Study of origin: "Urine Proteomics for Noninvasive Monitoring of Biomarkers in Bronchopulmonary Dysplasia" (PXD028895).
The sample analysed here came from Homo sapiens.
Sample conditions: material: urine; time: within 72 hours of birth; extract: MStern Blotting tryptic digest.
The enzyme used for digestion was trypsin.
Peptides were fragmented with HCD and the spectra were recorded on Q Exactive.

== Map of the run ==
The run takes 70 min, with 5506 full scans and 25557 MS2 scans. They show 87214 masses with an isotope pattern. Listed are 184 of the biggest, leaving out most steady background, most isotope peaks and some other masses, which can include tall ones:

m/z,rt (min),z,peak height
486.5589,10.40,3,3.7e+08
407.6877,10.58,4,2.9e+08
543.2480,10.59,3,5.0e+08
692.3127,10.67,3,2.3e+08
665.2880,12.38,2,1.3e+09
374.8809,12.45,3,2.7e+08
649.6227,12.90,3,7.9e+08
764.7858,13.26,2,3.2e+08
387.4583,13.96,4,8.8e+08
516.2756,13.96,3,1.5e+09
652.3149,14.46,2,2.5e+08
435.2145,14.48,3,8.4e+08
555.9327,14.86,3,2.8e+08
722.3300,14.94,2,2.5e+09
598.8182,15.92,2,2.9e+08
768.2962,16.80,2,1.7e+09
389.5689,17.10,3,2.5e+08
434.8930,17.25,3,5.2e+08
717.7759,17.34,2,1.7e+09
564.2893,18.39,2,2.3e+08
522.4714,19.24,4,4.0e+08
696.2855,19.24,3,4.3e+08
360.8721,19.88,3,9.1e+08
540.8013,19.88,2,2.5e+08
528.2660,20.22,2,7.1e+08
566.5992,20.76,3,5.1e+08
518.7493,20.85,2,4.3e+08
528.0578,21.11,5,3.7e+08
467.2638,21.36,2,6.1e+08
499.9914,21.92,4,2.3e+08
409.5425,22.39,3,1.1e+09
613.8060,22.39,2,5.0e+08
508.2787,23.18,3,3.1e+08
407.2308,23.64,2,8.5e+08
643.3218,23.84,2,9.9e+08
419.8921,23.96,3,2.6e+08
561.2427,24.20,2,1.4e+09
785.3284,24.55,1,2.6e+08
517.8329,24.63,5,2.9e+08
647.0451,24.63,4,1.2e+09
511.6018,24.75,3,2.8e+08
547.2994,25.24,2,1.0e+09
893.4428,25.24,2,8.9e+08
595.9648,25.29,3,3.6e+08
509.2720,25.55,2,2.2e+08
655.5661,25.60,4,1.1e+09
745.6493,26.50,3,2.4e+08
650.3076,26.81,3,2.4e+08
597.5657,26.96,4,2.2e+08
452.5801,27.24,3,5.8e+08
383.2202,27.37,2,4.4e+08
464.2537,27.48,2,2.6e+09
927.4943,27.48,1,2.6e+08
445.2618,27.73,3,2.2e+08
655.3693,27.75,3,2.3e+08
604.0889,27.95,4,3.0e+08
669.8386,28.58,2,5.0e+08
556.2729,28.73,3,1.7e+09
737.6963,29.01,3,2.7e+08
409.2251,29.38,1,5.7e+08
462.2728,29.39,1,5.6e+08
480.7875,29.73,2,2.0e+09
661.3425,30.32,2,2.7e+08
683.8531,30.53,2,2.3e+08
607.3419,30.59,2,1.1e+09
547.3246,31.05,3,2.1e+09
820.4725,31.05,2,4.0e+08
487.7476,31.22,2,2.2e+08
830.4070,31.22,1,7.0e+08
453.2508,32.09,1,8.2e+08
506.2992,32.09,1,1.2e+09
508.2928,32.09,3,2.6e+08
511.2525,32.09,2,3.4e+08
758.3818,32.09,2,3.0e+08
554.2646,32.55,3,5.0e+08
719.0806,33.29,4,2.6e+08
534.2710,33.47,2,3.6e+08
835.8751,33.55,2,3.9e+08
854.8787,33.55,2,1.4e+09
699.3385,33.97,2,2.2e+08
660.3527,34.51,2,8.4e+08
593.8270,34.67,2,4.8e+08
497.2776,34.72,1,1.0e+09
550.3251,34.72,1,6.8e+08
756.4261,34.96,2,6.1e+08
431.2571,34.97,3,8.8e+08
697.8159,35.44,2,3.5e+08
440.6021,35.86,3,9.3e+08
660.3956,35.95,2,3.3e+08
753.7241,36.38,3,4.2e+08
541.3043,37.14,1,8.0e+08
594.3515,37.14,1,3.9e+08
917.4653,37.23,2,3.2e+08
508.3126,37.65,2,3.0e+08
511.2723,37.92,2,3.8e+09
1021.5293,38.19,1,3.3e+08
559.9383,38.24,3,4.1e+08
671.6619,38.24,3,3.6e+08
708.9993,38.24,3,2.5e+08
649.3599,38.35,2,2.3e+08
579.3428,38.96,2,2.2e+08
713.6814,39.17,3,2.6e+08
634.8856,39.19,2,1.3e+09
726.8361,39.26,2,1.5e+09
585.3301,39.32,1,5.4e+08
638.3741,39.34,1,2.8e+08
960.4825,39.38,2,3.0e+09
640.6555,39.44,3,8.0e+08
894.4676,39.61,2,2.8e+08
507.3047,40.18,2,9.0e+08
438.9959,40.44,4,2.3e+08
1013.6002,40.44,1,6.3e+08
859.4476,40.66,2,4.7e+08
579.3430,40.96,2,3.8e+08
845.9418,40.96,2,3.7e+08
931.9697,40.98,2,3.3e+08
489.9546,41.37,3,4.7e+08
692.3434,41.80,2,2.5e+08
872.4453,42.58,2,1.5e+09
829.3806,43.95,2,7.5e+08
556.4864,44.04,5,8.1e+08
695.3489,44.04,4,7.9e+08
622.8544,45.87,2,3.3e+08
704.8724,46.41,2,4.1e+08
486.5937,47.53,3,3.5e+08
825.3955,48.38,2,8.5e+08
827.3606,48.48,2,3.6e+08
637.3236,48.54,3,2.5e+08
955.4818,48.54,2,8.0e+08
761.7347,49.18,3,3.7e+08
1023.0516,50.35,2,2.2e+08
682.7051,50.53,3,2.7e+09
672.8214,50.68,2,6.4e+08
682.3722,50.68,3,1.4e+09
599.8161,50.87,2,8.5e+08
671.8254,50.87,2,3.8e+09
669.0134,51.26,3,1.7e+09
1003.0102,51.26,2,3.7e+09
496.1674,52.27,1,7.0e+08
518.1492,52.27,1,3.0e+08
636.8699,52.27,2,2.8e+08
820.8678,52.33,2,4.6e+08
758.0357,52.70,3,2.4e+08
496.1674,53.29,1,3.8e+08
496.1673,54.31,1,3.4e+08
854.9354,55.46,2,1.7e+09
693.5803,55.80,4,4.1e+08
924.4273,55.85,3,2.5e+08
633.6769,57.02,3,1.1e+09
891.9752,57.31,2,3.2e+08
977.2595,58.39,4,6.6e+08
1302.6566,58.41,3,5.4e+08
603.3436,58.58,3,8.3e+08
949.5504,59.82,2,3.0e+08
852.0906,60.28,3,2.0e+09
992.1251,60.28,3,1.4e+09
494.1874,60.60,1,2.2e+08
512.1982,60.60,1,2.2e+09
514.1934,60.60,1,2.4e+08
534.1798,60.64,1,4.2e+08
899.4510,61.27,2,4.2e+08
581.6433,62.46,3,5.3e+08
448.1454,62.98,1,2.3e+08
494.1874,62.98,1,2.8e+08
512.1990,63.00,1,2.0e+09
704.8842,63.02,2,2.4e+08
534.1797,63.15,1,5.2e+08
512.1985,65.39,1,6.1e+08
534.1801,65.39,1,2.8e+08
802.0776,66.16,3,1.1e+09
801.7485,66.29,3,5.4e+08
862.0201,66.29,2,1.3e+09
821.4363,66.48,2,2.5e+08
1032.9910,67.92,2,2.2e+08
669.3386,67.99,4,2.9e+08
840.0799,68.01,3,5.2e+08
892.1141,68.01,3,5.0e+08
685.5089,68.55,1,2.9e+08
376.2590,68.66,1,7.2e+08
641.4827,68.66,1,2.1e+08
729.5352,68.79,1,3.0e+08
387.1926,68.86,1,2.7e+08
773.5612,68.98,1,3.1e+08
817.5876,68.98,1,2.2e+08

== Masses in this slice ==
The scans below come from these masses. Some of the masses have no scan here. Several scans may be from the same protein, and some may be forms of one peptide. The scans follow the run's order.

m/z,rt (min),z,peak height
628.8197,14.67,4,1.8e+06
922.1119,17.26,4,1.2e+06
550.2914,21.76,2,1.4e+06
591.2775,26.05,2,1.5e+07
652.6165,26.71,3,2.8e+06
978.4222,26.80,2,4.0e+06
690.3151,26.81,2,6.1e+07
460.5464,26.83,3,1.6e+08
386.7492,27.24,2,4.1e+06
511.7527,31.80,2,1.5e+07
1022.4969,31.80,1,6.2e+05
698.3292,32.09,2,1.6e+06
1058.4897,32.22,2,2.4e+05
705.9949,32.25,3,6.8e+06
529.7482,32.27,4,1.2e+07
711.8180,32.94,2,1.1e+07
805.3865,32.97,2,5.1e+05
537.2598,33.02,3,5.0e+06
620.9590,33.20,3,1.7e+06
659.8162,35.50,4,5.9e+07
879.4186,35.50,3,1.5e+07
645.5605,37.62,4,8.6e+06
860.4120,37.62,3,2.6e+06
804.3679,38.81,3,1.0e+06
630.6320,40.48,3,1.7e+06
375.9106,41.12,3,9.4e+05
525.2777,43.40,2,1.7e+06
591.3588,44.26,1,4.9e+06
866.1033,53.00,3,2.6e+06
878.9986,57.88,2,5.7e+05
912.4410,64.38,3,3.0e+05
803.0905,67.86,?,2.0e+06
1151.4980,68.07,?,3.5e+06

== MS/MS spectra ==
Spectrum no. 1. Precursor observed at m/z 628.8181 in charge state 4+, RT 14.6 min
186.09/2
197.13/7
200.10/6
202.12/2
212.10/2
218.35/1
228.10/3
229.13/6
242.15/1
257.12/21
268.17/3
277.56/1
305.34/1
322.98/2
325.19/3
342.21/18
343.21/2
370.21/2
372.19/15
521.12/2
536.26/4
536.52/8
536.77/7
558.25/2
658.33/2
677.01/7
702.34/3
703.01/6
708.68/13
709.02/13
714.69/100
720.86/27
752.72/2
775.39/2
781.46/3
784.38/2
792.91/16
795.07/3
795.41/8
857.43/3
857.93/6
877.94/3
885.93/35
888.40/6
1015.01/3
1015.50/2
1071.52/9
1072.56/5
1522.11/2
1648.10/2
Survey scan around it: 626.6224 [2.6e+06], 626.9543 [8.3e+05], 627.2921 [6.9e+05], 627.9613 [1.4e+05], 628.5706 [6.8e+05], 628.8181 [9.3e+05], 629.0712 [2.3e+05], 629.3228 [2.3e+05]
Marked peaks: no assignments
Call: none found

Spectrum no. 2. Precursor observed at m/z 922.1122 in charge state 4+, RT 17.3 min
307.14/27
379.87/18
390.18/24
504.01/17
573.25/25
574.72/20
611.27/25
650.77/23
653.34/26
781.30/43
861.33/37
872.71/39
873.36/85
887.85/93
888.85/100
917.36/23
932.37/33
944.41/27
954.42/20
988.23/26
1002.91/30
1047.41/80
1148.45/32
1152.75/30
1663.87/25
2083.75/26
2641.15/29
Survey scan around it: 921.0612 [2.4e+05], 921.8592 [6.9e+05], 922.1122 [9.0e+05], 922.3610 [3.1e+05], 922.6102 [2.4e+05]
Marked peaks: 307.14 y2 +C(cam)K, 573.25 y4 +HE, 861.33 y6 +C(cam)Q, 932.37 y7 +A, 1047.41 y8 +D, 1148.45 y9 +T, 574.72 y9(2+), 390.18 b3 +KTC(cam), 887.85 b16(2+), 944.41 b17(2+) +I
Call: KTC(cam)PEGSEASHDTC(cam)VDIDEC(cam)ENTDAC(cam)QHEC(cam)K with an M+3 precursor [85%]
Source protein: Hemicentin-1 (HMCN1, Q96RW7)

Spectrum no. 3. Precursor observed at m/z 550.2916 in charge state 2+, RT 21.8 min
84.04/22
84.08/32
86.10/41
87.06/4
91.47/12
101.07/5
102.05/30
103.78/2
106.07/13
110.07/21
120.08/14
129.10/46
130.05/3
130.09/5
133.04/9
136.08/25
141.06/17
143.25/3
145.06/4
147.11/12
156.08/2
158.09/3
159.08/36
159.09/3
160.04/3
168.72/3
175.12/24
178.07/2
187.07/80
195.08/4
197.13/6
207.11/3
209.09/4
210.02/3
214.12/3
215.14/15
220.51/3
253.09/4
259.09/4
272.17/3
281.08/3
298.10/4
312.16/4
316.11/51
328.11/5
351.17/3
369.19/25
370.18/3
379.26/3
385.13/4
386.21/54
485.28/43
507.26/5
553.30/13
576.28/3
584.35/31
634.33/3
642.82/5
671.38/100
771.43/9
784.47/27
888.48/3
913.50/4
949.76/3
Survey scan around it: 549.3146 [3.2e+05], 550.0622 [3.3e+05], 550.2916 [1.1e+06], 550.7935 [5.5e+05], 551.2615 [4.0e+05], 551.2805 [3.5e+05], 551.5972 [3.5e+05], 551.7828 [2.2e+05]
Marked peaks: 175.12 y1 +R, 386.21 y3 +PN, 485.28 y4 +V, 584.35 y5 +V, 671.38 y6 +S, 784.47 y7 +I, 913.50 y8 +E, 187.07 b2 +GE, 316.11 b3 +E, 158.09 y1-17, 369.19 y3-17, 298.10 b3-18, 159.08 a2, 197.13 internal-VP, 259.09 internal-EE, 84.04 immonium E-18, 86.10 immonium L/I, 87.06 immonium N, 102.05 immonium E
Call: GEEISVVPNR [99%]
Source protein: Interleukin-36 receptor antagonist protein (IL36RN, Q9UBH0)

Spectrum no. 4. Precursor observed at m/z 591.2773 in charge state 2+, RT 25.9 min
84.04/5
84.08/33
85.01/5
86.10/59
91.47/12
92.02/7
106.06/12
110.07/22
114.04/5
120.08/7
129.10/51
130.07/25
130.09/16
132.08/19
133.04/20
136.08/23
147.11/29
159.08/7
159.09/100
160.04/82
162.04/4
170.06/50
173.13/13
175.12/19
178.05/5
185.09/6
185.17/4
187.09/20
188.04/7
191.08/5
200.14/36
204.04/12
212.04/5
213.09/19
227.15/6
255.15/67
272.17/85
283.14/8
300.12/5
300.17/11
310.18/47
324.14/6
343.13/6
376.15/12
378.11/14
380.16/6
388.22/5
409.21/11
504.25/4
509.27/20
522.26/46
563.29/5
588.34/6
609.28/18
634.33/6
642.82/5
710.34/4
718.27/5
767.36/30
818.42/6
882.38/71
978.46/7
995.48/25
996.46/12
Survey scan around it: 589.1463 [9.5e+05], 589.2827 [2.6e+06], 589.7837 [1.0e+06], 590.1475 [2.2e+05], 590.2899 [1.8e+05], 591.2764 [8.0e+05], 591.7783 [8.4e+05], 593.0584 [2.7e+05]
Marked peaks: 147.11 y1 +K, 310.18 y2 +Y, 522.26 y4 +PD, 609.28 y5 +S, 710.34 y6 +T, 767.36 y7 +G, 882.38 y8 +D, 995.48 y9 +L, 300.17 b2 +WL, 129.10 y1-18, 130.09 y1-17, 504.25 y4-18, 272.17 a2, 159.08 internal-GT, 185.09 internal-SP, 213.09 internal-PD, 300.12 internal-SPD, 376.15 internal-PDY, 84.08 immonium K-17, 86.10 immonium L/I, 136.08 immonium Y, 159.09 immonium W
Call: WLDGTSPDYK [99%]
Source protein: Collectin-12 (COLEC12, Q5KU26)

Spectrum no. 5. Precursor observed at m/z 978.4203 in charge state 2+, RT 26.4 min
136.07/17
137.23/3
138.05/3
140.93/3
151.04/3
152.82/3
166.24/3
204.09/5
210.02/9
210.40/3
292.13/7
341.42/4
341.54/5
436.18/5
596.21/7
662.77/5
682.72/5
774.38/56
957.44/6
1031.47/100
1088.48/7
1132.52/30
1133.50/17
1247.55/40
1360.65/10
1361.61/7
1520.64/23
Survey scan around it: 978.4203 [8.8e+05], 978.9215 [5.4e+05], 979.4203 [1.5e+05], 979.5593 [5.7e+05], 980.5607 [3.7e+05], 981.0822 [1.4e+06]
Marked peaks: 774.38 y6, 1031.47 y8 +PC(cam), 1132.52 y9 +T, 1247.55 y10 +D, 436.18 b4, 596.21 b5 +C(cam), 292.13 internal-YQ, 136.07 immonium Y
Call: GSYQC(cam)IDTPC(cam)PPNYQR [90%]
Source protein: Hemicentin-1 (HMCN1, Q96RW7)

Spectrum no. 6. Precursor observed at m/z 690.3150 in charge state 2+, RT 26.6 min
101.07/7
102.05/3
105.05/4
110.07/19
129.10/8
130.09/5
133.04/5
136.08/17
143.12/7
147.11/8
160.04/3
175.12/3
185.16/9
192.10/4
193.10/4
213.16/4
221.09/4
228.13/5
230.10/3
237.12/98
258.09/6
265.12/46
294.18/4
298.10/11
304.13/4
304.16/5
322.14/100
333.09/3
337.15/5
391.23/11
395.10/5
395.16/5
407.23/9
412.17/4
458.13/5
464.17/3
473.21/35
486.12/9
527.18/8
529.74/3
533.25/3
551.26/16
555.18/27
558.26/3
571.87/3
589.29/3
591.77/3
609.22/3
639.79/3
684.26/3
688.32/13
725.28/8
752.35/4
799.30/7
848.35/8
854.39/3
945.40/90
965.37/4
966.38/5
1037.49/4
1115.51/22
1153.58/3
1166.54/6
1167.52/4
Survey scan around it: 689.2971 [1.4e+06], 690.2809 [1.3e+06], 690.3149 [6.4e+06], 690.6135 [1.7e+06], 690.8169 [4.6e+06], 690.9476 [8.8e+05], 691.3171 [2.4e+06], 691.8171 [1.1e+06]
Marked peaks: 147.11 y1 +K, 294.18 y2 +F, 391.23 y3 +P, 551.26 y4 +C(cam), 688.32 y5 +H, 848.35 y6 +C(cam), 945.40 y7 +P, 473.21 y7(2+), 529.74 y8(2+) +L, 1115.51 y9 +G, 558.26 y9(2+), 639.79 y10(2+) +Y, 265.12 b2 +TY, 322.14 b3 +G, 129.10 y1-18, 130.09 y1-17, 533.25 y4-18, 304.13 b3-18, 237.12 a2, 193.10 internal-YG-28, 221.09 internal-YG, 230.10 internal-PC(cam)-28, 258.09 internal-PC(cam), 298.10 internal-C(cam)H, 458.13 internal-C(cam)HC(cam), 555.18 internal-PC(cam)HC(cam), 799.30 internal-PC(cam)HC(cam)PF, 110.07 immonium H, 133.04 immonium C(cam), 136.08 immonium Y
Call: TYGLPC(cam)HC(cam)PFK [99%]
Source protein: Ganglioside GM2 activator (GM2A, P17900)

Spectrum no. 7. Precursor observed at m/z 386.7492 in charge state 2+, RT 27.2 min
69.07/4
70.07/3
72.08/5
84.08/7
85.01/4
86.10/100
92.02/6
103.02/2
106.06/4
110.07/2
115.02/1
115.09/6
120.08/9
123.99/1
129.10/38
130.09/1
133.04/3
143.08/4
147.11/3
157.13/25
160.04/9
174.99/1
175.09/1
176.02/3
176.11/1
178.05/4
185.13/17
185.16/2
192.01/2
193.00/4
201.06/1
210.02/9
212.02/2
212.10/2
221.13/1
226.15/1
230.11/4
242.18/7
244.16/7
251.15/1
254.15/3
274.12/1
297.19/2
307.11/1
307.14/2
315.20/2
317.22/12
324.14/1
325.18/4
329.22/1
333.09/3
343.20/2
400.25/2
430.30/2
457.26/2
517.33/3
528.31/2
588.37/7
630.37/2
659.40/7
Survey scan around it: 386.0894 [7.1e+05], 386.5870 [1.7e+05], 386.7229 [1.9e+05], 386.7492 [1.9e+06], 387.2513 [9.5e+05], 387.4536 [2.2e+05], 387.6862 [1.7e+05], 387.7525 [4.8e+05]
Marked peaks: 317.22 y3 +KGI, 430.30 y4 +L, 517.33 y5 +S, 588.37 y6 +A, 659.40 y7 +A, 185.13 b2 +IA, 343.20 b4 +AS, 325.18 b4-18, 157.13 a2, 315.20 a4, 115.09 internal-AA-28, 143.08 internal-AA, 212.10 internal-AAS-18, 230.11 internal-AAS, 242.18 internal-LK, 329.22 internal-SLK, 400.25 internal-ASLK, 84.08 immonium K-17, 86.10 immonium L/I
Call: IAASLKGI [99%]
Source protein: Ganglioside GM2 activator (GM2A, P17900)

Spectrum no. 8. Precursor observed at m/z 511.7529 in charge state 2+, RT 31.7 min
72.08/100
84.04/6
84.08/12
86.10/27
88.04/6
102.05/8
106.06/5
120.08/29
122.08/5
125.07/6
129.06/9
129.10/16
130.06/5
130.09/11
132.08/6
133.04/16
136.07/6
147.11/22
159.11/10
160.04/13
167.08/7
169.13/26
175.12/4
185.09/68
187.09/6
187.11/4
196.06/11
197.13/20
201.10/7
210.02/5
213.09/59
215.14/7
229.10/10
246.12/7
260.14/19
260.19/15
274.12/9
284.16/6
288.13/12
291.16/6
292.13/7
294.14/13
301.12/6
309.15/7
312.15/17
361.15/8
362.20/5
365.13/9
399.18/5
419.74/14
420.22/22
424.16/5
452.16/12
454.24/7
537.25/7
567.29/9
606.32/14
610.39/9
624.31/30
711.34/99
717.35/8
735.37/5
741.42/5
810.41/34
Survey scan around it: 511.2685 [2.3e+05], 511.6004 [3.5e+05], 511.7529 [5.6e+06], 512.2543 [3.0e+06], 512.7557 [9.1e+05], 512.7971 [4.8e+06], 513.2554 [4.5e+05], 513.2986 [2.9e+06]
Marked peaks: 147.11 y1 +K, 260.19 y2 +L, 420.22 y3 +C(cam), 567.29 y4 +F, 624.31 y5 +G, 711.34 y6 +S, 810.41 y7 +V, 454.24 y8(2+) +P, 213.09 b2 +DP, 312.15 b3 +V, 399.18 b4 +S, 129.10 y1-18, 130.09 y1-17, 294.14 b3-18, 88.04 a1, 185.09 a2, 284.16 a3, 159.11 internal-VS-28, 169.13 internal-PV-28, 187.11 internal-VS, 197.13 internal-PV, 246.12 internal-C(cam)L-28, 274.12 internal-C(cam)L, 292.13 internal-SGF, 365.13 internal-GFC(cam), 452.16 internal-SGFC(cam), 72.08 immonium V, 84.08 immonium K-17, 86.10 immonium L/I, 120.08 immonium F, 133.04 immonium C(cam)
Call: DPVSGFC(cam)LK [99%]
Source protein: Hemicentin-1 (HMCN1, Q96RW7)

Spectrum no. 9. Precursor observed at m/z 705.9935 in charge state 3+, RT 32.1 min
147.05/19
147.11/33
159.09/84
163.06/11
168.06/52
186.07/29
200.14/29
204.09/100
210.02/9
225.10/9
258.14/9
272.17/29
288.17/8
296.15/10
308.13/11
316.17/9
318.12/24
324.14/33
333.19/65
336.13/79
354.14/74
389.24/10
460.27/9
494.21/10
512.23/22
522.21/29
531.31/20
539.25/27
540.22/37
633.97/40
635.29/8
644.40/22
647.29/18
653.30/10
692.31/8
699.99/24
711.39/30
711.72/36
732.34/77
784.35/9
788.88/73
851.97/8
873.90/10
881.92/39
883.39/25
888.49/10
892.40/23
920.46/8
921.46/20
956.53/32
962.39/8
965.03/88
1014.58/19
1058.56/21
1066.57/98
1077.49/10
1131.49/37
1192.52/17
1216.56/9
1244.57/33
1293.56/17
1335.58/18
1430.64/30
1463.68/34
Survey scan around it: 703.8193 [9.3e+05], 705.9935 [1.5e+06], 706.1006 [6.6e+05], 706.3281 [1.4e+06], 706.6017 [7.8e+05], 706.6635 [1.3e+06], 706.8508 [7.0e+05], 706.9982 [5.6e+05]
Marked peaks: 147.11 y1 +K, 333.19 y2 +W, 1077.49 y8, 539.25 y8(2+), 1192.52 y9 +D, 1293.56 y10 +T, 647.29 y10(2+), 1463.68 y12 +GL, 732.34 y12(2+), 788.88 y13(2+) +I, 881.92 y14(2+) +W, 633.97 y15(3+) +H, 354.14 b3 +ESH, 540.22 b4 +W, 653.30 b5 +I, 892.40 b15(2+), 316.17 y2-17, 336.13 b3-18, 522.21 b4-18, 635.29 b5-18, 692.31 b6-18, 883.39 b15-18(2+), 512.23 a4, 699.99 prec-18(3+), 225.10 internal-SH, 296.15 internal-HW-28, 324.14 internal-HW, 159.09 immonium W
Call: ESHWIGLTDSERENEWK [99%]
Source protein: Collectin-12 (COLEC12, Q5KU26)

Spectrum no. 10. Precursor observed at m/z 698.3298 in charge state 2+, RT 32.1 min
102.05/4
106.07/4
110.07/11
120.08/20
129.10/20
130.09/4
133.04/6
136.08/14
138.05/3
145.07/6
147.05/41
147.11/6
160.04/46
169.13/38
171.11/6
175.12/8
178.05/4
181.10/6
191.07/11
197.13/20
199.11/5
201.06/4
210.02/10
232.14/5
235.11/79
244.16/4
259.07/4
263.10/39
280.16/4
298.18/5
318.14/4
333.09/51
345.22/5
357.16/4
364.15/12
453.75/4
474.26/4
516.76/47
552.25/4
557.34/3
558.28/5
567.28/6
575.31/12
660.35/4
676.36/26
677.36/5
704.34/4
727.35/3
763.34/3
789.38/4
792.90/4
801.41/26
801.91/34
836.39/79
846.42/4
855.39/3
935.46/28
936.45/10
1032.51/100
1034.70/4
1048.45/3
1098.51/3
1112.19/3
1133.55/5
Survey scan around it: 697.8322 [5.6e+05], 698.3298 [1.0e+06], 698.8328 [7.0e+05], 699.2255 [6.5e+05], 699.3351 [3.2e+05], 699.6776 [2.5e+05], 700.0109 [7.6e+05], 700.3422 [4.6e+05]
Marked peaks: 175.12 y1 +R, 232.14 y2 +G, 345.22 y3 +L, 474.26 y4 +E, 575.31 y5 +T, 676.36 y6 +T, 836.39 y7 +C(cam), 935.46 y8 +V, 1032.51 y9 +P, 516.76 y9(2+), 1133.55 y10 +T, 567.28 y10(2+), 263.10 b2 +DF, 364.15 b3 +T, 558.28 y5-17, 235.11 a2, 169.13 internal-PV-28, 171.11 internal-LG, 181.10 internal-TP-18, 197.13 internal-PV, 199.11 internal-TP, 280.16 internal-TPV-18, 298.18 internal-TPV, 357.16 internal-PVC(cam), 102.05 immonium E, 120.08 immonium F, 133.04 immonium C(cam)
Call: DFTPVC(cam)TTELGR [99%]
Source protein: Peroxiredoxin-6 (PRDX6, P30041)

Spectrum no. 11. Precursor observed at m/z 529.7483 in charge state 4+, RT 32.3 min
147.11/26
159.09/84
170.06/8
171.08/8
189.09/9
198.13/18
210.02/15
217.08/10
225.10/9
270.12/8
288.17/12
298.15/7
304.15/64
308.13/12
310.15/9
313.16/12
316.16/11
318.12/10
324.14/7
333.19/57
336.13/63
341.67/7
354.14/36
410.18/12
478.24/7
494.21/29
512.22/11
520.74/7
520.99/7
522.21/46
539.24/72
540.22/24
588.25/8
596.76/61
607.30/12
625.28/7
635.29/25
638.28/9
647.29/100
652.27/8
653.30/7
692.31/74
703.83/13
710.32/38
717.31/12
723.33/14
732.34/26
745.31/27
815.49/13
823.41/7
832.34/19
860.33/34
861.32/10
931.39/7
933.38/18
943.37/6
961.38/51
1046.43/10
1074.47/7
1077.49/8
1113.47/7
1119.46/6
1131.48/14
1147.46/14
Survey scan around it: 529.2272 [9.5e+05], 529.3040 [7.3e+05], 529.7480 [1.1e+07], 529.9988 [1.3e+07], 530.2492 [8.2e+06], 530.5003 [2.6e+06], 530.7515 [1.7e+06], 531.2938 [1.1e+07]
Same neutral mass as scan 9, at another charge and at about the same time. Recurring here: scan 9's b4, b5, y1, y2, y8, y8(2+), y10(2+) and y12(2+).
Marked peaks: 147.11 y1 +K, 333.19 y2 +W, 1077.49 y8, 539.24 y8(2+), 596.76 y9(2+) +D, 647.29 y10(2+) +T, 703.83 y11(2+) +L, 732.34 y12(2+) +G, 217.08 b2 +ES, 354.14 b3 +H, 540.22 b4 +W, 653.30 b5 +I, 710.32 b6 +G, 823.41 b7 +L, 316.16 y2-17, 588.25 y9-17(2+), 638.28 y10-18(2+), 723.33 y12-18(2+), 336.13 b3-18, 522.21 b4-18, 635.29 b5-18, 692.31 b6-18, 189.09 a2, 512.22 a4, 225.10 internal-SH, 324.14 internal-HW, 159.09 immonium W
Call: ESHWIGLTDSERENEWK [99%]
Source protein: Collectin-12 (COLEC12, Q5KU26)

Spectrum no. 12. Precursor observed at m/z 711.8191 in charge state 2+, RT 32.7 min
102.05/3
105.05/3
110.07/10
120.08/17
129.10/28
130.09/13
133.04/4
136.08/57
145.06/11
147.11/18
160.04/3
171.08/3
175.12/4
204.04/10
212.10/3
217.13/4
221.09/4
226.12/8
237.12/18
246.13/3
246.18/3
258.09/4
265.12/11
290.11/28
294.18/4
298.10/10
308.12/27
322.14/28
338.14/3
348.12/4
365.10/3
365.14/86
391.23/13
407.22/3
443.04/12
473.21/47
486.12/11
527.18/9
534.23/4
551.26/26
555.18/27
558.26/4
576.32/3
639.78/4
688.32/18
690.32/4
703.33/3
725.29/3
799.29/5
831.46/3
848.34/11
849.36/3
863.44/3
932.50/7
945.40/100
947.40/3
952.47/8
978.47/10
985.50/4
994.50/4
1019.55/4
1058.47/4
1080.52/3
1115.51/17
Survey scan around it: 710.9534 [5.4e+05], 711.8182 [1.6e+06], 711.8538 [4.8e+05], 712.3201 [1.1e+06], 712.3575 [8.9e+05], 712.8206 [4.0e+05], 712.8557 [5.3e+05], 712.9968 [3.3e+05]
Compared with scan 6, the neutral mass is about 43.01 Da heavier. Recurring here: scan 6's y4, y5, y6, y7, y7(2+), y9, y9(2+) and y10(2+). Moved by the same mass: scan 6's b2 to 308.12, b3 to 365.14.
Marked peaks: 147.11 y1 +K, 294.18 y2 +F, 391.23 y3 +P, 551.26 y4 +C(cam), 688.32 y5 +H, 848.34 y6 +C(cam), 945.40 y7 +P, 473.21 y7(2+), 1115.51 y9 +GL, 558.26 y9(2+), 639.78 y10(2+) +Y, 145.06 b1 +(carb)-T, 308.12 b2 +Y, 365.14 b3 +G, 129.10 y1-18, 130.09 y1-17, 534.23 y4-17, 290.11 b2-18, 221.09 internal-YG, 258.09 internal-PC(cam), 298.10 internal-C(cam)H, 555.18 internal-PC(cam)HC(cam), 799.29 internal-PC(cam)HC(cam)PF, 110.07 immonium H, 120.08 immonium F, 133.04 immonium C(cam), 136.08 immonium Y
Call: (carb)-TYGLPC(cam)HC(cam)PFK [90%]
Source protein: Ganglioside GM2 activator (GM2A, P17900)

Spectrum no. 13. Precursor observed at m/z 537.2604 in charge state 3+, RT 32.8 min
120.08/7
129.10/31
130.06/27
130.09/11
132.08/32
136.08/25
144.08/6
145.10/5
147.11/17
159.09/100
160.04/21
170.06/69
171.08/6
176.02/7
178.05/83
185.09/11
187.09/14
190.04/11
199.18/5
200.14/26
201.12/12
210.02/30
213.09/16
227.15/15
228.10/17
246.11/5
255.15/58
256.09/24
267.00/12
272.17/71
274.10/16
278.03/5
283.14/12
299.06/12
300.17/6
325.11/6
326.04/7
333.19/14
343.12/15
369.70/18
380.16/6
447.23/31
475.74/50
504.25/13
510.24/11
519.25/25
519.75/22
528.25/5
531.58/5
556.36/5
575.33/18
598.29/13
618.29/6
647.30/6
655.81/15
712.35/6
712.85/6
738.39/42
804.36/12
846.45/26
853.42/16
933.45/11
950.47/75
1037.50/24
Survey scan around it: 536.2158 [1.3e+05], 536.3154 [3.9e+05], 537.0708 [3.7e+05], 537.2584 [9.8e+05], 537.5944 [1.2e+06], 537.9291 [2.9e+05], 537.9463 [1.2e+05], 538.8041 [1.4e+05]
Relative to scan 4, the neutral mass is about 428.22 Da heavier. Shared peaks include scan 4's b2 and y1. Shifted by that mass: that scan's y2 to 738.39 (y5 here), y4 to 950.47 (y7 here), y5 to 1037.50 (y8 here).
Marked peaks: 147.11 y1 +K, 333.19 y2 +W, 447.23 y3 +N, 575.33 y4 +K, 738.39 y5 +Y, 369.70 y5(2+), 853.42 y6 +D, 950.47 y7 +P, 475.74 y7(2+), 1037.50 y8 +S, 519.25 y8(2+), 598.29 y10(2+) +GT, 655.81 y11(2+) +D, 712.35 y12(2+) +L, 300.17 b2 +WL, 129.10 y1-18, 130.09 y1-17, 933.45 y7-17, 510.24 y8-18(2+), 272.17 a2, 531.58 prec-17(3+), 185.09 internal-SP, 213.09 internal-PD, 228.10 internal-GTS-18, 246.11 internal-GTS, 256.09 internal-DGT-18, 274.10 internal-DGT, 504.25 internal-PDYK, 618.29 internal-PDYKN, 804.36 internal-PDYKNW, 136.08 immonium Y, 159.09 immonium W, 712.85 y12(2+) 13C
Call: WLDGTSPDYKNWK [99%]
Source protein: Collectin-12 (COLEC12, Q5KU26)

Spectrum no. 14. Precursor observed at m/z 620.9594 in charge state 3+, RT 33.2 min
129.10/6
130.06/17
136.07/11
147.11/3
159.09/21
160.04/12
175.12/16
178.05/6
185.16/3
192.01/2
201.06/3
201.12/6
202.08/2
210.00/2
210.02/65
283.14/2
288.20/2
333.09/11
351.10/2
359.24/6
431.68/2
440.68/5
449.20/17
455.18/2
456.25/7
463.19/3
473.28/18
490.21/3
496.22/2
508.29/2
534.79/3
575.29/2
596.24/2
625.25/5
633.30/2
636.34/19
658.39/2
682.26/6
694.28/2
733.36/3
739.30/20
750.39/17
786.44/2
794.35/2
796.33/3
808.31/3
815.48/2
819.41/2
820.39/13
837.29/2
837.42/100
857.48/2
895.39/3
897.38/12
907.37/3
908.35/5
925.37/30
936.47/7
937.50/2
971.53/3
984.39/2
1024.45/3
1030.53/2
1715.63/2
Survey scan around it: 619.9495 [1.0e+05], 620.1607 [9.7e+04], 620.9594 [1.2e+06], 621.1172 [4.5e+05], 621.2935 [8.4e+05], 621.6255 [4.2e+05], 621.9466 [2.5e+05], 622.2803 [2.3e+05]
Marked peaks: 175.12 y1 +R, 288.20 y2 +L, 359.24 y3 +A, 473.28 y4 +N, 636.34 y5 +Y, 750.39 y6 +N, 837.42 y7 +S, 936.47 y8 +V, 496.22 b5, 625.25 b6 +E, 739.30 b7 +N, 925.37 b8 +W, 463.19 b8(2+), 1024.45 b9 +V, 456.25 y4-17, 733.36 y6-17, 819.41 y7-18, 820.39 y7-17, 907.37 b8-18, 908.35 b8-17, 897.38 a8, 202.08 internal-SN, 136.07 immonium Y, 159.09 immonium W
Call: GSVDHENWVSNYNALR [99%]
Source protein: Soluble calcium-activated nucleotidase 1 (CANT1, Q8WVQ1)

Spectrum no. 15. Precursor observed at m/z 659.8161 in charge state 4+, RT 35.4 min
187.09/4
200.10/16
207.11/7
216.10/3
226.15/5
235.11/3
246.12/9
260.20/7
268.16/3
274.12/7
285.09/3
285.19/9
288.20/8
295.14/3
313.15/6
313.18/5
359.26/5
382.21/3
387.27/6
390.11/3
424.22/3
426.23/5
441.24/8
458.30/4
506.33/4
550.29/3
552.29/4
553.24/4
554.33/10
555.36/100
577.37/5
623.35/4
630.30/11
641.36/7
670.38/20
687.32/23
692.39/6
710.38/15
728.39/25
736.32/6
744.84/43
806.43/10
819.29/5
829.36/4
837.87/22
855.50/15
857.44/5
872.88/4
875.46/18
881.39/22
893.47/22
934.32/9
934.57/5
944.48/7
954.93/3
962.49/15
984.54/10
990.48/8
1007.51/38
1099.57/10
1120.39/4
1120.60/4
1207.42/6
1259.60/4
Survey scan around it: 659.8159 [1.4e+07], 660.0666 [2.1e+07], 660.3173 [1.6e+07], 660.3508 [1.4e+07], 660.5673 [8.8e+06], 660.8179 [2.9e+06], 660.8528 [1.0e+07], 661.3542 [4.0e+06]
Marked peaks: 288.20 y2 +IR, 387.27 y3 +V, 458.30 y4 +A, 555.36 y5 +P, 670.38 y6 +D, 855.50 y8 +GK, 984.54 y9 +E, 1099.57 y10 +D, 550.29 y10(2+), 1259.60 y11 +C(cam), 630.30 y11(2+), 687.32 y12(2+) +N, 744.84 y13(2+) +D, 837.87 y14(2+) +W, 881.39 y15(2+) +S, 954.93 y16(2+) +F, 226.15 b2 +KP, 313.18 b3 +S, 441.24 b4 +Q, 554.33 b5 +L, 641.36 b6 +S, 728.39 b7 +S, 875.46 b8 +F, 962.49 b9 +S, 736.32 y13-17(2+), 829.36 y14-17(2+), 872.88 y15-17(2+), 424.22 b4-17, 623.35 b6-18, 710.38 b7-18, 857.44 b8-18, 944.48 b9-18, 285.19 a3, 207.11 internal-SF-28, 216.10 internal-SQ, 235.11 internal-SF, 246.12 internal-SW-28, 268.16 internal-PAV, 274.12 internal-SW, 295.14 internal-PSQ-18, 313.15 internal-PSQ, 390.11 internal-DNC(cam), 426.23 internal-PSQL
Call: KPSQLSSFSWDNC(cam)DEGKDPAVIR [99%]
Source protein: Ganglioside GM2 activator (GM2A, P17900)
Likely interfering peptide: AGALNSNDAFVLK (2+), giving 200.10 b3, 260.20 y2, 359.26 y3, 506.33 y4, 577.37 y5, 806.43 y7, 893.47 y8, 1007.51 y9

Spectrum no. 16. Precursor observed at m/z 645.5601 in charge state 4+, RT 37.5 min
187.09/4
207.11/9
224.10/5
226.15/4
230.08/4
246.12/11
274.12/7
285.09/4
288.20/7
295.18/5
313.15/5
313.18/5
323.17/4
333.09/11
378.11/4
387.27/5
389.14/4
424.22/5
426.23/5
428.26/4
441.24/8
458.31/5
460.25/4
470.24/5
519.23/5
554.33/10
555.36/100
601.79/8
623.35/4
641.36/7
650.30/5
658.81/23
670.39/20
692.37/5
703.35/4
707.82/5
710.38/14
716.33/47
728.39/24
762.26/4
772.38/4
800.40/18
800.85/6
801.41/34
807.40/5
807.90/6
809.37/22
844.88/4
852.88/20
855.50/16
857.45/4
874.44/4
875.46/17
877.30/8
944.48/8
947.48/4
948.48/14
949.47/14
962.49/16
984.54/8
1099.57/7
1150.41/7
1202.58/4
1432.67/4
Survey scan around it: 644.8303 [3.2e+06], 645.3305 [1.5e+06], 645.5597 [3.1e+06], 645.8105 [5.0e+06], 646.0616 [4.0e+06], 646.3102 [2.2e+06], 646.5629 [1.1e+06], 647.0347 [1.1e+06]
Compared with scan 15, the neutral mass is about 57.02 Da lighter. The peaks in common include scan 15's y2, y3, y4, y5, y6, y8, y9 and y10. Shifted by that mass, divided by the ion's charge: scan 15's y11 to 1202.58, y11(2+) to 601.79, y12(2+) to 658.81, y13(2+) to 716.33, y14(2+) to 809.37.
Marked peaks: 288.20 y2 +IR, 387.27 y3 +V, 458.31 y4 +A, 555.36 y5 +P, 670.39 y6 +D, 855.50 y8 +GK, 428.26 y8(2+), 984.54 y9 +E, 1099.57 y10 +D, 1202.58 y11 +C, 601.79 y11(2+), 658.81 y12(2+) +N, 716.33 y13(2+) +D, 809.37 y14(2+) +W, 852.88 y15(2+) +S, 226.15 b2 +KP, 313.18 b3 +S, 441.24 b4 +Q, 554.33 b5 +L, 641.36 b6 +S, 728.39 b7 +S, 875.46 b8 +F, 962.49 b9 +S, 650.30 y12-17(2+), 707.82 y13-17(2+), 800.85 y14-17(2+), 295.18 b3-18, 424.22 b4-17, 623.35 b6-18, 710.38 b7-18, 857.45 b8-18, 944.48 b9-18, 230.08 internal-DN, 246.12 internal-SW-28, 274.12 internal-SW, 313.15 internal-PSQ, 389.14 internal-SWD, 426.23 internal-PSQL
Call: KPSQLSSFSWDNCDEGKDPAVIR [99%]
Source protein: Ganglioside GM2 activator (GM2A, P17900)

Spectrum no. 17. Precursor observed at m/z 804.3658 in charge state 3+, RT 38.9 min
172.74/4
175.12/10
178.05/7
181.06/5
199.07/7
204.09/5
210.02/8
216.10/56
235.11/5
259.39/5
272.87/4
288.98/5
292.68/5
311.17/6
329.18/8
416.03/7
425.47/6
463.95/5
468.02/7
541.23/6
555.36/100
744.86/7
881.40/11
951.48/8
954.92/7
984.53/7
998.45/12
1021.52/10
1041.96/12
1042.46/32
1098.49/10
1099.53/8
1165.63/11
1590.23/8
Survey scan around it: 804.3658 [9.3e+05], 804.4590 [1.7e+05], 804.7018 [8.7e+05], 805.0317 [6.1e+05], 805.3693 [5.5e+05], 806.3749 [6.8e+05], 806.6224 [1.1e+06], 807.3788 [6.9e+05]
Compared with scan 15, this peptide measures about 225.16 Da lighter. Shared peaks include scan 15's y5, y9, y15(2+) and y16(2+).
Marked peaks: 175.12 y1 +R, 555.36 y5, 984.53 y9, 881.40 y15(2+), 954.92 y16(2+) +F, 998.45 y17(2+) +S, 1041.96 y18(2+) +S, 1098.49 y19(2+) +L, 216.10 b2 +SQ, 329.18 b3 +L, 199.07 b2-17, 311.17 b3-18, 235.11 internal-SF
Call: SQLSSFSWDNC(cam)DEGKDPAVIR [90%]
Source protein: Ganglioside GM2 activator (GM2A, P17900)

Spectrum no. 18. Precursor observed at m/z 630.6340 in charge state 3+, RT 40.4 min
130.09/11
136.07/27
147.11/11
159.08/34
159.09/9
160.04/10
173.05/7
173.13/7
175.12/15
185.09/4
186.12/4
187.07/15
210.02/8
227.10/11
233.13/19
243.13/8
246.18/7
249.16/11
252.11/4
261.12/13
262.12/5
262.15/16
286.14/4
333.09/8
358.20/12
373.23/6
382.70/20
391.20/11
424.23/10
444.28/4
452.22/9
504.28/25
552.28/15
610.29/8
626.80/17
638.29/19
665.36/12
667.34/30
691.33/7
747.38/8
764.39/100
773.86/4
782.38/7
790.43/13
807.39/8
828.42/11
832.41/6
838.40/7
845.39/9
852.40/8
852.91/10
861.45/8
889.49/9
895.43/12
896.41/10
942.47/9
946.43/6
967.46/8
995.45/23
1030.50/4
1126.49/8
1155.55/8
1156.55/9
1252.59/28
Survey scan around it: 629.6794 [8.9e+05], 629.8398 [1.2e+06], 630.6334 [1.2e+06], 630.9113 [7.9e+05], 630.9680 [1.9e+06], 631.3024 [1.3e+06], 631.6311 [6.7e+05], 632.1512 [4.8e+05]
Marked peaks: 175.12 y1 +R, 262.15 y2 +S, 504.28 y4 +LE, 667.34 y5 +Y, 764.39 y6 +P, 382.70 y6(2+), 895.43 y7 +M, 1155.55 y9 +PY, 1252.59 y10 +P, 626.80 y10(2+), 187.07 b2 +DA, 638.29 b6, 995.45 b9 +PPY, 1126.49 b10 +M, 159.08 a2, 610.29 a6, 967.46 a9, 233.13 internal-PY-28, 243.13 internal-LE, 252.11 internal-NH, 261.12 internal-PY, 452.22 internal-SLNH, 136.07 immonium Y, 1156.55 y9 13C
Call: DASLNHPPYMPYLESR [99%]
Source protein: Maltase-glucoamylase (MGAM, O43451)

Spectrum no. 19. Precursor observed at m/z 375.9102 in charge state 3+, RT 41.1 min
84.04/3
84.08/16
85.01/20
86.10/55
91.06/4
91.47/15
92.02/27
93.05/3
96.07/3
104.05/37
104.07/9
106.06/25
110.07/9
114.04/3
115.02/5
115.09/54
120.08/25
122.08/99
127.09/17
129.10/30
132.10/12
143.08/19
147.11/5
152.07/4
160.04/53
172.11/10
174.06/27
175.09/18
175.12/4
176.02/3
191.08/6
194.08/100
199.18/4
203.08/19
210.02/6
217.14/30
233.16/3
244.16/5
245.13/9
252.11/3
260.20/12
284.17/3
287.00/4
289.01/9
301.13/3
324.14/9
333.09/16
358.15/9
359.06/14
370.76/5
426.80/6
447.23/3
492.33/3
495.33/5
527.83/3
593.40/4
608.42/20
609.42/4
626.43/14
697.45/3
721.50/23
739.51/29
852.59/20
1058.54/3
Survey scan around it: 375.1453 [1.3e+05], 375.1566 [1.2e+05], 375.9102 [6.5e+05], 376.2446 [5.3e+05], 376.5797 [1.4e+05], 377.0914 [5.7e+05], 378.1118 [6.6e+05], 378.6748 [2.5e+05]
Marked peaks: 132.10 y1 +L, 260.20 y2 +K, 626.43 y5 +RPL, 739.51 y6 +I, 852.59 y7 +L, 426.80 y7(2+), 143.08 b2 +AA, 115.09 a2, 495.33 internal-RPLK, 84.08 immonium K-17, 86.10 immonium L/I, 104.05 immonium M
Call: AAMLIRPLKL [99%]
Source protein: Angiopoietin-related protein 6 (ANGPTL6, Q8NI99)

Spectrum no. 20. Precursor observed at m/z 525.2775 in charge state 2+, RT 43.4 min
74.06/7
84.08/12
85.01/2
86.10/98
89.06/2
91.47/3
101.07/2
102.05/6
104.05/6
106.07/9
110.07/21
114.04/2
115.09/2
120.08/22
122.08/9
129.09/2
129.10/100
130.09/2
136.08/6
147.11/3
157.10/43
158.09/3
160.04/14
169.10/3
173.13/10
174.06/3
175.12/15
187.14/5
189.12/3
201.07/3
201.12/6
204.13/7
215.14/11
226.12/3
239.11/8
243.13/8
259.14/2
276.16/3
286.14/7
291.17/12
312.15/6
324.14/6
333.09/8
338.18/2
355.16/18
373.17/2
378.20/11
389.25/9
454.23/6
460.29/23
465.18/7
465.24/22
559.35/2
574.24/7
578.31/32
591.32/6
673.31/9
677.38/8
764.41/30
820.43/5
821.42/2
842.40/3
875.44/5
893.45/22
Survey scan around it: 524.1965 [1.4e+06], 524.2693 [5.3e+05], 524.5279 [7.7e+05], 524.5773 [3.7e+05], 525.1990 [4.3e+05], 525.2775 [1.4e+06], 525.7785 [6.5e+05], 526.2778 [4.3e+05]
Marked peaks: 147.11 y1 +K, 204.13 y2 +G, 291.17 y3 +S, 378.20 y4 +S, 578.31 y6 +LS, 677.38 y7 +V, 764.41 y8 +S, 893.45 y9 +E, 157.10 b1 +(carb)-I, 286.14 b2 +E, 373.17 b3 +S, 130.09 y1-17, 875.44 y9-18, 355.16 b3-18, 454.23 b4-18, 129.10 a1, 173.13 internal-LS-28, 201.12 internal-LS, 84.08 immonium K-17, 86.10 immonium L/I, 102.05 immonium E
Call: (carb)-IESVLSSSGK [90%]
Source protein: Ganglioside GM2 activator (GM2A, P17900)

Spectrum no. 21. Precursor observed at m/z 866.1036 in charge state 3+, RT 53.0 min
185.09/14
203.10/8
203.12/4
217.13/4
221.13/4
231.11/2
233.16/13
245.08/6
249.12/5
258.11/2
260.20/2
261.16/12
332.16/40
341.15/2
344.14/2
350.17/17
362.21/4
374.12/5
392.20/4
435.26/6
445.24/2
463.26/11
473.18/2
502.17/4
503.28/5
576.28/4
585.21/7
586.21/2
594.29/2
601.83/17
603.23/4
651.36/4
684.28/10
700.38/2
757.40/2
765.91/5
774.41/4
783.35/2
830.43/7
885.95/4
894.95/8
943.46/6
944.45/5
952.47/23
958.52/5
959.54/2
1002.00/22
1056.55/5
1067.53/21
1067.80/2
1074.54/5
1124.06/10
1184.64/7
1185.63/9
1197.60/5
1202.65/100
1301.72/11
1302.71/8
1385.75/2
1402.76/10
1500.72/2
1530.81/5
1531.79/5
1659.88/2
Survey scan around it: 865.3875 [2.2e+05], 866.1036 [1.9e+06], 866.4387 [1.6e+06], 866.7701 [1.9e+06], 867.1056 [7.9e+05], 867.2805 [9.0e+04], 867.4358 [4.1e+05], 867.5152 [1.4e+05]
Marked peaks: 260.20 y2 +LK, 503.28 y4 +EN, 774.41 y6 +RD, 958.52 y8 +AL, 1202.65 y10 +PF, 601.83 y10(2+), 1301.72 y11 +V, 651.36 y11(2+), 1402.76 y12 +T, 1530.81 y13 +Q, 765.91 y13(2+), 1659.88 y14 +E, 830.43 y14(2+), 894.95 y15(2+) +E, 952.47 y16(2+) +D, 1002.00 y17(2+) +V, 1067.53 y18(2+) +M, 1124.06 y19(2+) +L, 1197.60 y20(2+) +F, 203.10 b2 +TT, 350.17 b3 +F, 463.26 b4 +L, 594.29 b5 +M, 1184.64 y10-18, 1185.63 y10-17, 1385.75 y12-17, 757.40 y13-17(2+), 885.95 y15-18(2+), 943.46 y16-18(2+), 185.09 b2-18, 332.16 b3-18, 445.24 b4-18, 576.28 b5-18, 435.26 a4, 203.12 internal-MV-28, 221.13 internal-TF-28, 231.11 internal-MV, 233.16 internal-FL-28, 245.08 internal-DE, 249.12 internal-TF, 258.11 internal-EQ, 261.16 internal-FL, 344.14 internal-VDE, 362.21 internal-TFL, 374.12 internal-DEE, 392.20 internal-FLM, 473.18 internal-VDEE, 502.17 internal-DEEQ, 700.38 internal-PFALRD
Call: TTFLMVDEEQTVPFALRDENLK [99%]
Source protein: Hemicentin-1 (HMCN1, Q96RW7)

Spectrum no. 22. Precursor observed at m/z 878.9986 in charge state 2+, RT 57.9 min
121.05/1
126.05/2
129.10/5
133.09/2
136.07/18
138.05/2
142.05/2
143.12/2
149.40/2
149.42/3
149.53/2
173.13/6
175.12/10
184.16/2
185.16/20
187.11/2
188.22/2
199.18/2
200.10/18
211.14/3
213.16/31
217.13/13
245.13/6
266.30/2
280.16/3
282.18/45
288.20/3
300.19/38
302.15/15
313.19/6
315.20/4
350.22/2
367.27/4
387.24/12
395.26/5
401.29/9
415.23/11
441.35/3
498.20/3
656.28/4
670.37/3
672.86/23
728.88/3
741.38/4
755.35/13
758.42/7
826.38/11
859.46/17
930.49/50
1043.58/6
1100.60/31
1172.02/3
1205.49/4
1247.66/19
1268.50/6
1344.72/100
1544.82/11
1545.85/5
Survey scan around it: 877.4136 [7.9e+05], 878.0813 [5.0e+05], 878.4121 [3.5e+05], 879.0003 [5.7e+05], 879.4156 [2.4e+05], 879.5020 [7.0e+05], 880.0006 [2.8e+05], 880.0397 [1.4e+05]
Marked peaks: 175.12 y1 +R, 288.20 y2 +I, 401.29 y3 +L, 758.42 y6 +NQD, 859.46 y7 +T, 930.49 y8 +A, 1043.58 y9 +I, 1100.60 y10 +G, 1247.66 y11 +F, 1344.72 y12 +P, 672.86 y12(2+), 1544.82 y14 +SL, 213.16 b2 +LV, 300.19 b3 +S, 741.38 y6-17, 282.18 b3-18, 395.26 b4-18, 185.16 a2, 187.11 internal-VS, 211.14 internal-LP, 217.13 internal-PF-28, 245.13 internal-PF, 302.15 internal-PFG, 415.23 internal-LPFG
Call: LVSLPFGIATNQDLIR [99%]
Source protein: Hemicentin-1 (HMCN1, Q96RW7)

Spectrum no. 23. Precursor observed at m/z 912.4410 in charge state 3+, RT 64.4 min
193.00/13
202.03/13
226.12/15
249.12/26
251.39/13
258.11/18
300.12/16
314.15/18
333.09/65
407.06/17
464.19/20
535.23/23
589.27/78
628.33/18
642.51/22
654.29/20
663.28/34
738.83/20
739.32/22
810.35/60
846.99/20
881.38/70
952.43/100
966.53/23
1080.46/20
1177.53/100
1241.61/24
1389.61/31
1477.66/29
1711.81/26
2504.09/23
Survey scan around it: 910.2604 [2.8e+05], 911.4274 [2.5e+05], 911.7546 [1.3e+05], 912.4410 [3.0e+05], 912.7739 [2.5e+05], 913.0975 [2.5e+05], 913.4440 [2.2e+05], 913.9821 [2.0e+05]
Marked peaks: 464.19 y3 +C(cam)ER, 535.23 y4 +A, 663.28 y5 +Q, 810.35 y6 +F, 881.38 y7 +A, 952.43 y8 +A, 1177.53 y10 +PQ, 589.27 y10(2+), 1389.61 y12 +PD, 738.83 y13(2+) +S, 249.12 b2 +TF, 226.12 internal-PQ, 258.11 internal-QE, 300.12 internal-SPD, 739.32 y13(2+) 13C
Call: TFEGDIQELLISPDPQAAFQAC(cam)ER [90%]
Source protein: Collagen alpha-3(V) chain (COL5A3, P25940)

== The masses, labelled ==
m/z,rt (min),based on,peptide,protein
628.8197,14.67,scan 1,unknown,-
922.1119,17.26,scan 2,KTC(cam)PEGSEASHDTC(cam)VDIDEC(cam)ENTDAC(cam)QHEC(cam)K with an M+3 precursor,HMCN1
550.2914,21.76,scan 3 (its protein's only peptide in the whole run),GEEISVVPNR,IL36RN (rests on one peptide)
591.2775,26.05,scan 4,WLDGTSPDYK,COLEC12
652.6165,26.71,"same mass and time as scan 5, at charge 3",GSYQC(cam)IDTPC(cam)PPNYQR,HMCN1
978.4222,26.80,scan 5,GSYQC(cam)IDTPC(cam)PPNYQR,HMCN1
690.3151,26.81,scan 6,TYGLPC(cam)HC(cam)PFK,GM2A
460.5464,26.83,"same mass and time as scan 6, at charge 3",TYGLPC(cam)HC(cam)PFK,GM2A
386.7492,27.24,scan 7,IAASLKGI,GM2A
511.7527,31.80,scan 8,DPVSGFC(cam)LK,HMCN1
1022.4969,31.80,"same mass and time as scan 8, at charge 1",DPVSGFC(cam)LK,HMCN1
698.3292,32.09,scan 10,DFTPVC(cam)TTELGR,PRDX6
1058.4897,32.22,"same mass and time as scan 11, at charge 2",ESHWIGLTDSERENEWK,COLEC12
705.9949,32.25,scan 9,ESHWIGLTDSERENEWK,COLEC12
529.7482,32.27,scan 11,ESHWIGLTDSERENEWK,COLEC12
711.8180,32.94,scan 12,(carb)-TYGLPC(cam)HC(cam)PFK,GM2A
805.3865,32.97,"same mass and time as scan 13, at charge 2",WLDGTSPDYKNWK,COLEC12
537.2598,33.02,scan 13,WLDGTSPDYKNWK,COLEC12
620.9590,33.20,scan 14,GSVDHENWVSNYNALR,CANT1
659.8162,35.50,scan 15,KPSQLSSFSWDNC(cam)DEGKDPAVIR,GM2A
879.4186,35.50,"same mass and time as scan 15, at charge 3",KPSQLSSFSWDNC(cam)DEGKDPAVIR,GM2A
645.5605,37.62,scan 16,KPSQLSSFSWDNCDEGKDPAVIR,GM2A
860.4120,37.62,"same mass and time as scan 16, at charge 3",KPSQLSSFSWDNCDEGKDPAVIR,GM2A
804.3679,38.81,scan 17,SQLSSFSWDNC(cam)DEGKDPAVIR,GM2A
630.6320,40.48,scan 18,DASLNHPPYMPYLESR,MGAM
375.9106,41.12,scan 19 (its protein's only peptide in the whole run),AAMLIRPLKL,ANGPTL6 (rests on one peptide)
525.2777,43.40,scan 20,(carb)-IESVLSSSGK,GM2A
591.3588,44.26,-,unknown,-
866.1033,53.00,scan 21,TTFLMVDEEQTVPFALRDENLK,HMCN1
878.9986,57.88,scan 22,LVSLPFGIATNQDLIR,HMCN1
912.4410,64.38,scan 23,TFEGDIQELLISPDPQAAFQAC(cam)ER,COL5A3
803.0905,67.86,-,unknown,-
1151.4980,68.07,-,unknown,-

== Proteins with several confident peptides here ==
- Scans 2, 5, 8, 21 and 22: 5 peptides of Hemicentin-1 (HMCN1, Q96RW7). These scans cover residues 5417-5447, 5494-5518, 5538-5553 and 5567-5588 of its 5635 residues.
- Scans 4, 9, 11 and 13: 3 peptides of Collectin-12 (COLEC12, Q5KU26). These scans cover residues 662-691 of its 742 residues.
- Scans 6, 7, 12, 15, 16, 17 and 20: 5 peptides of Ganglioside GM2 activator (GM2A, P17900). These scans cover residues 27-49, 131-141, 170-179 and 186-193 of its 193 residues.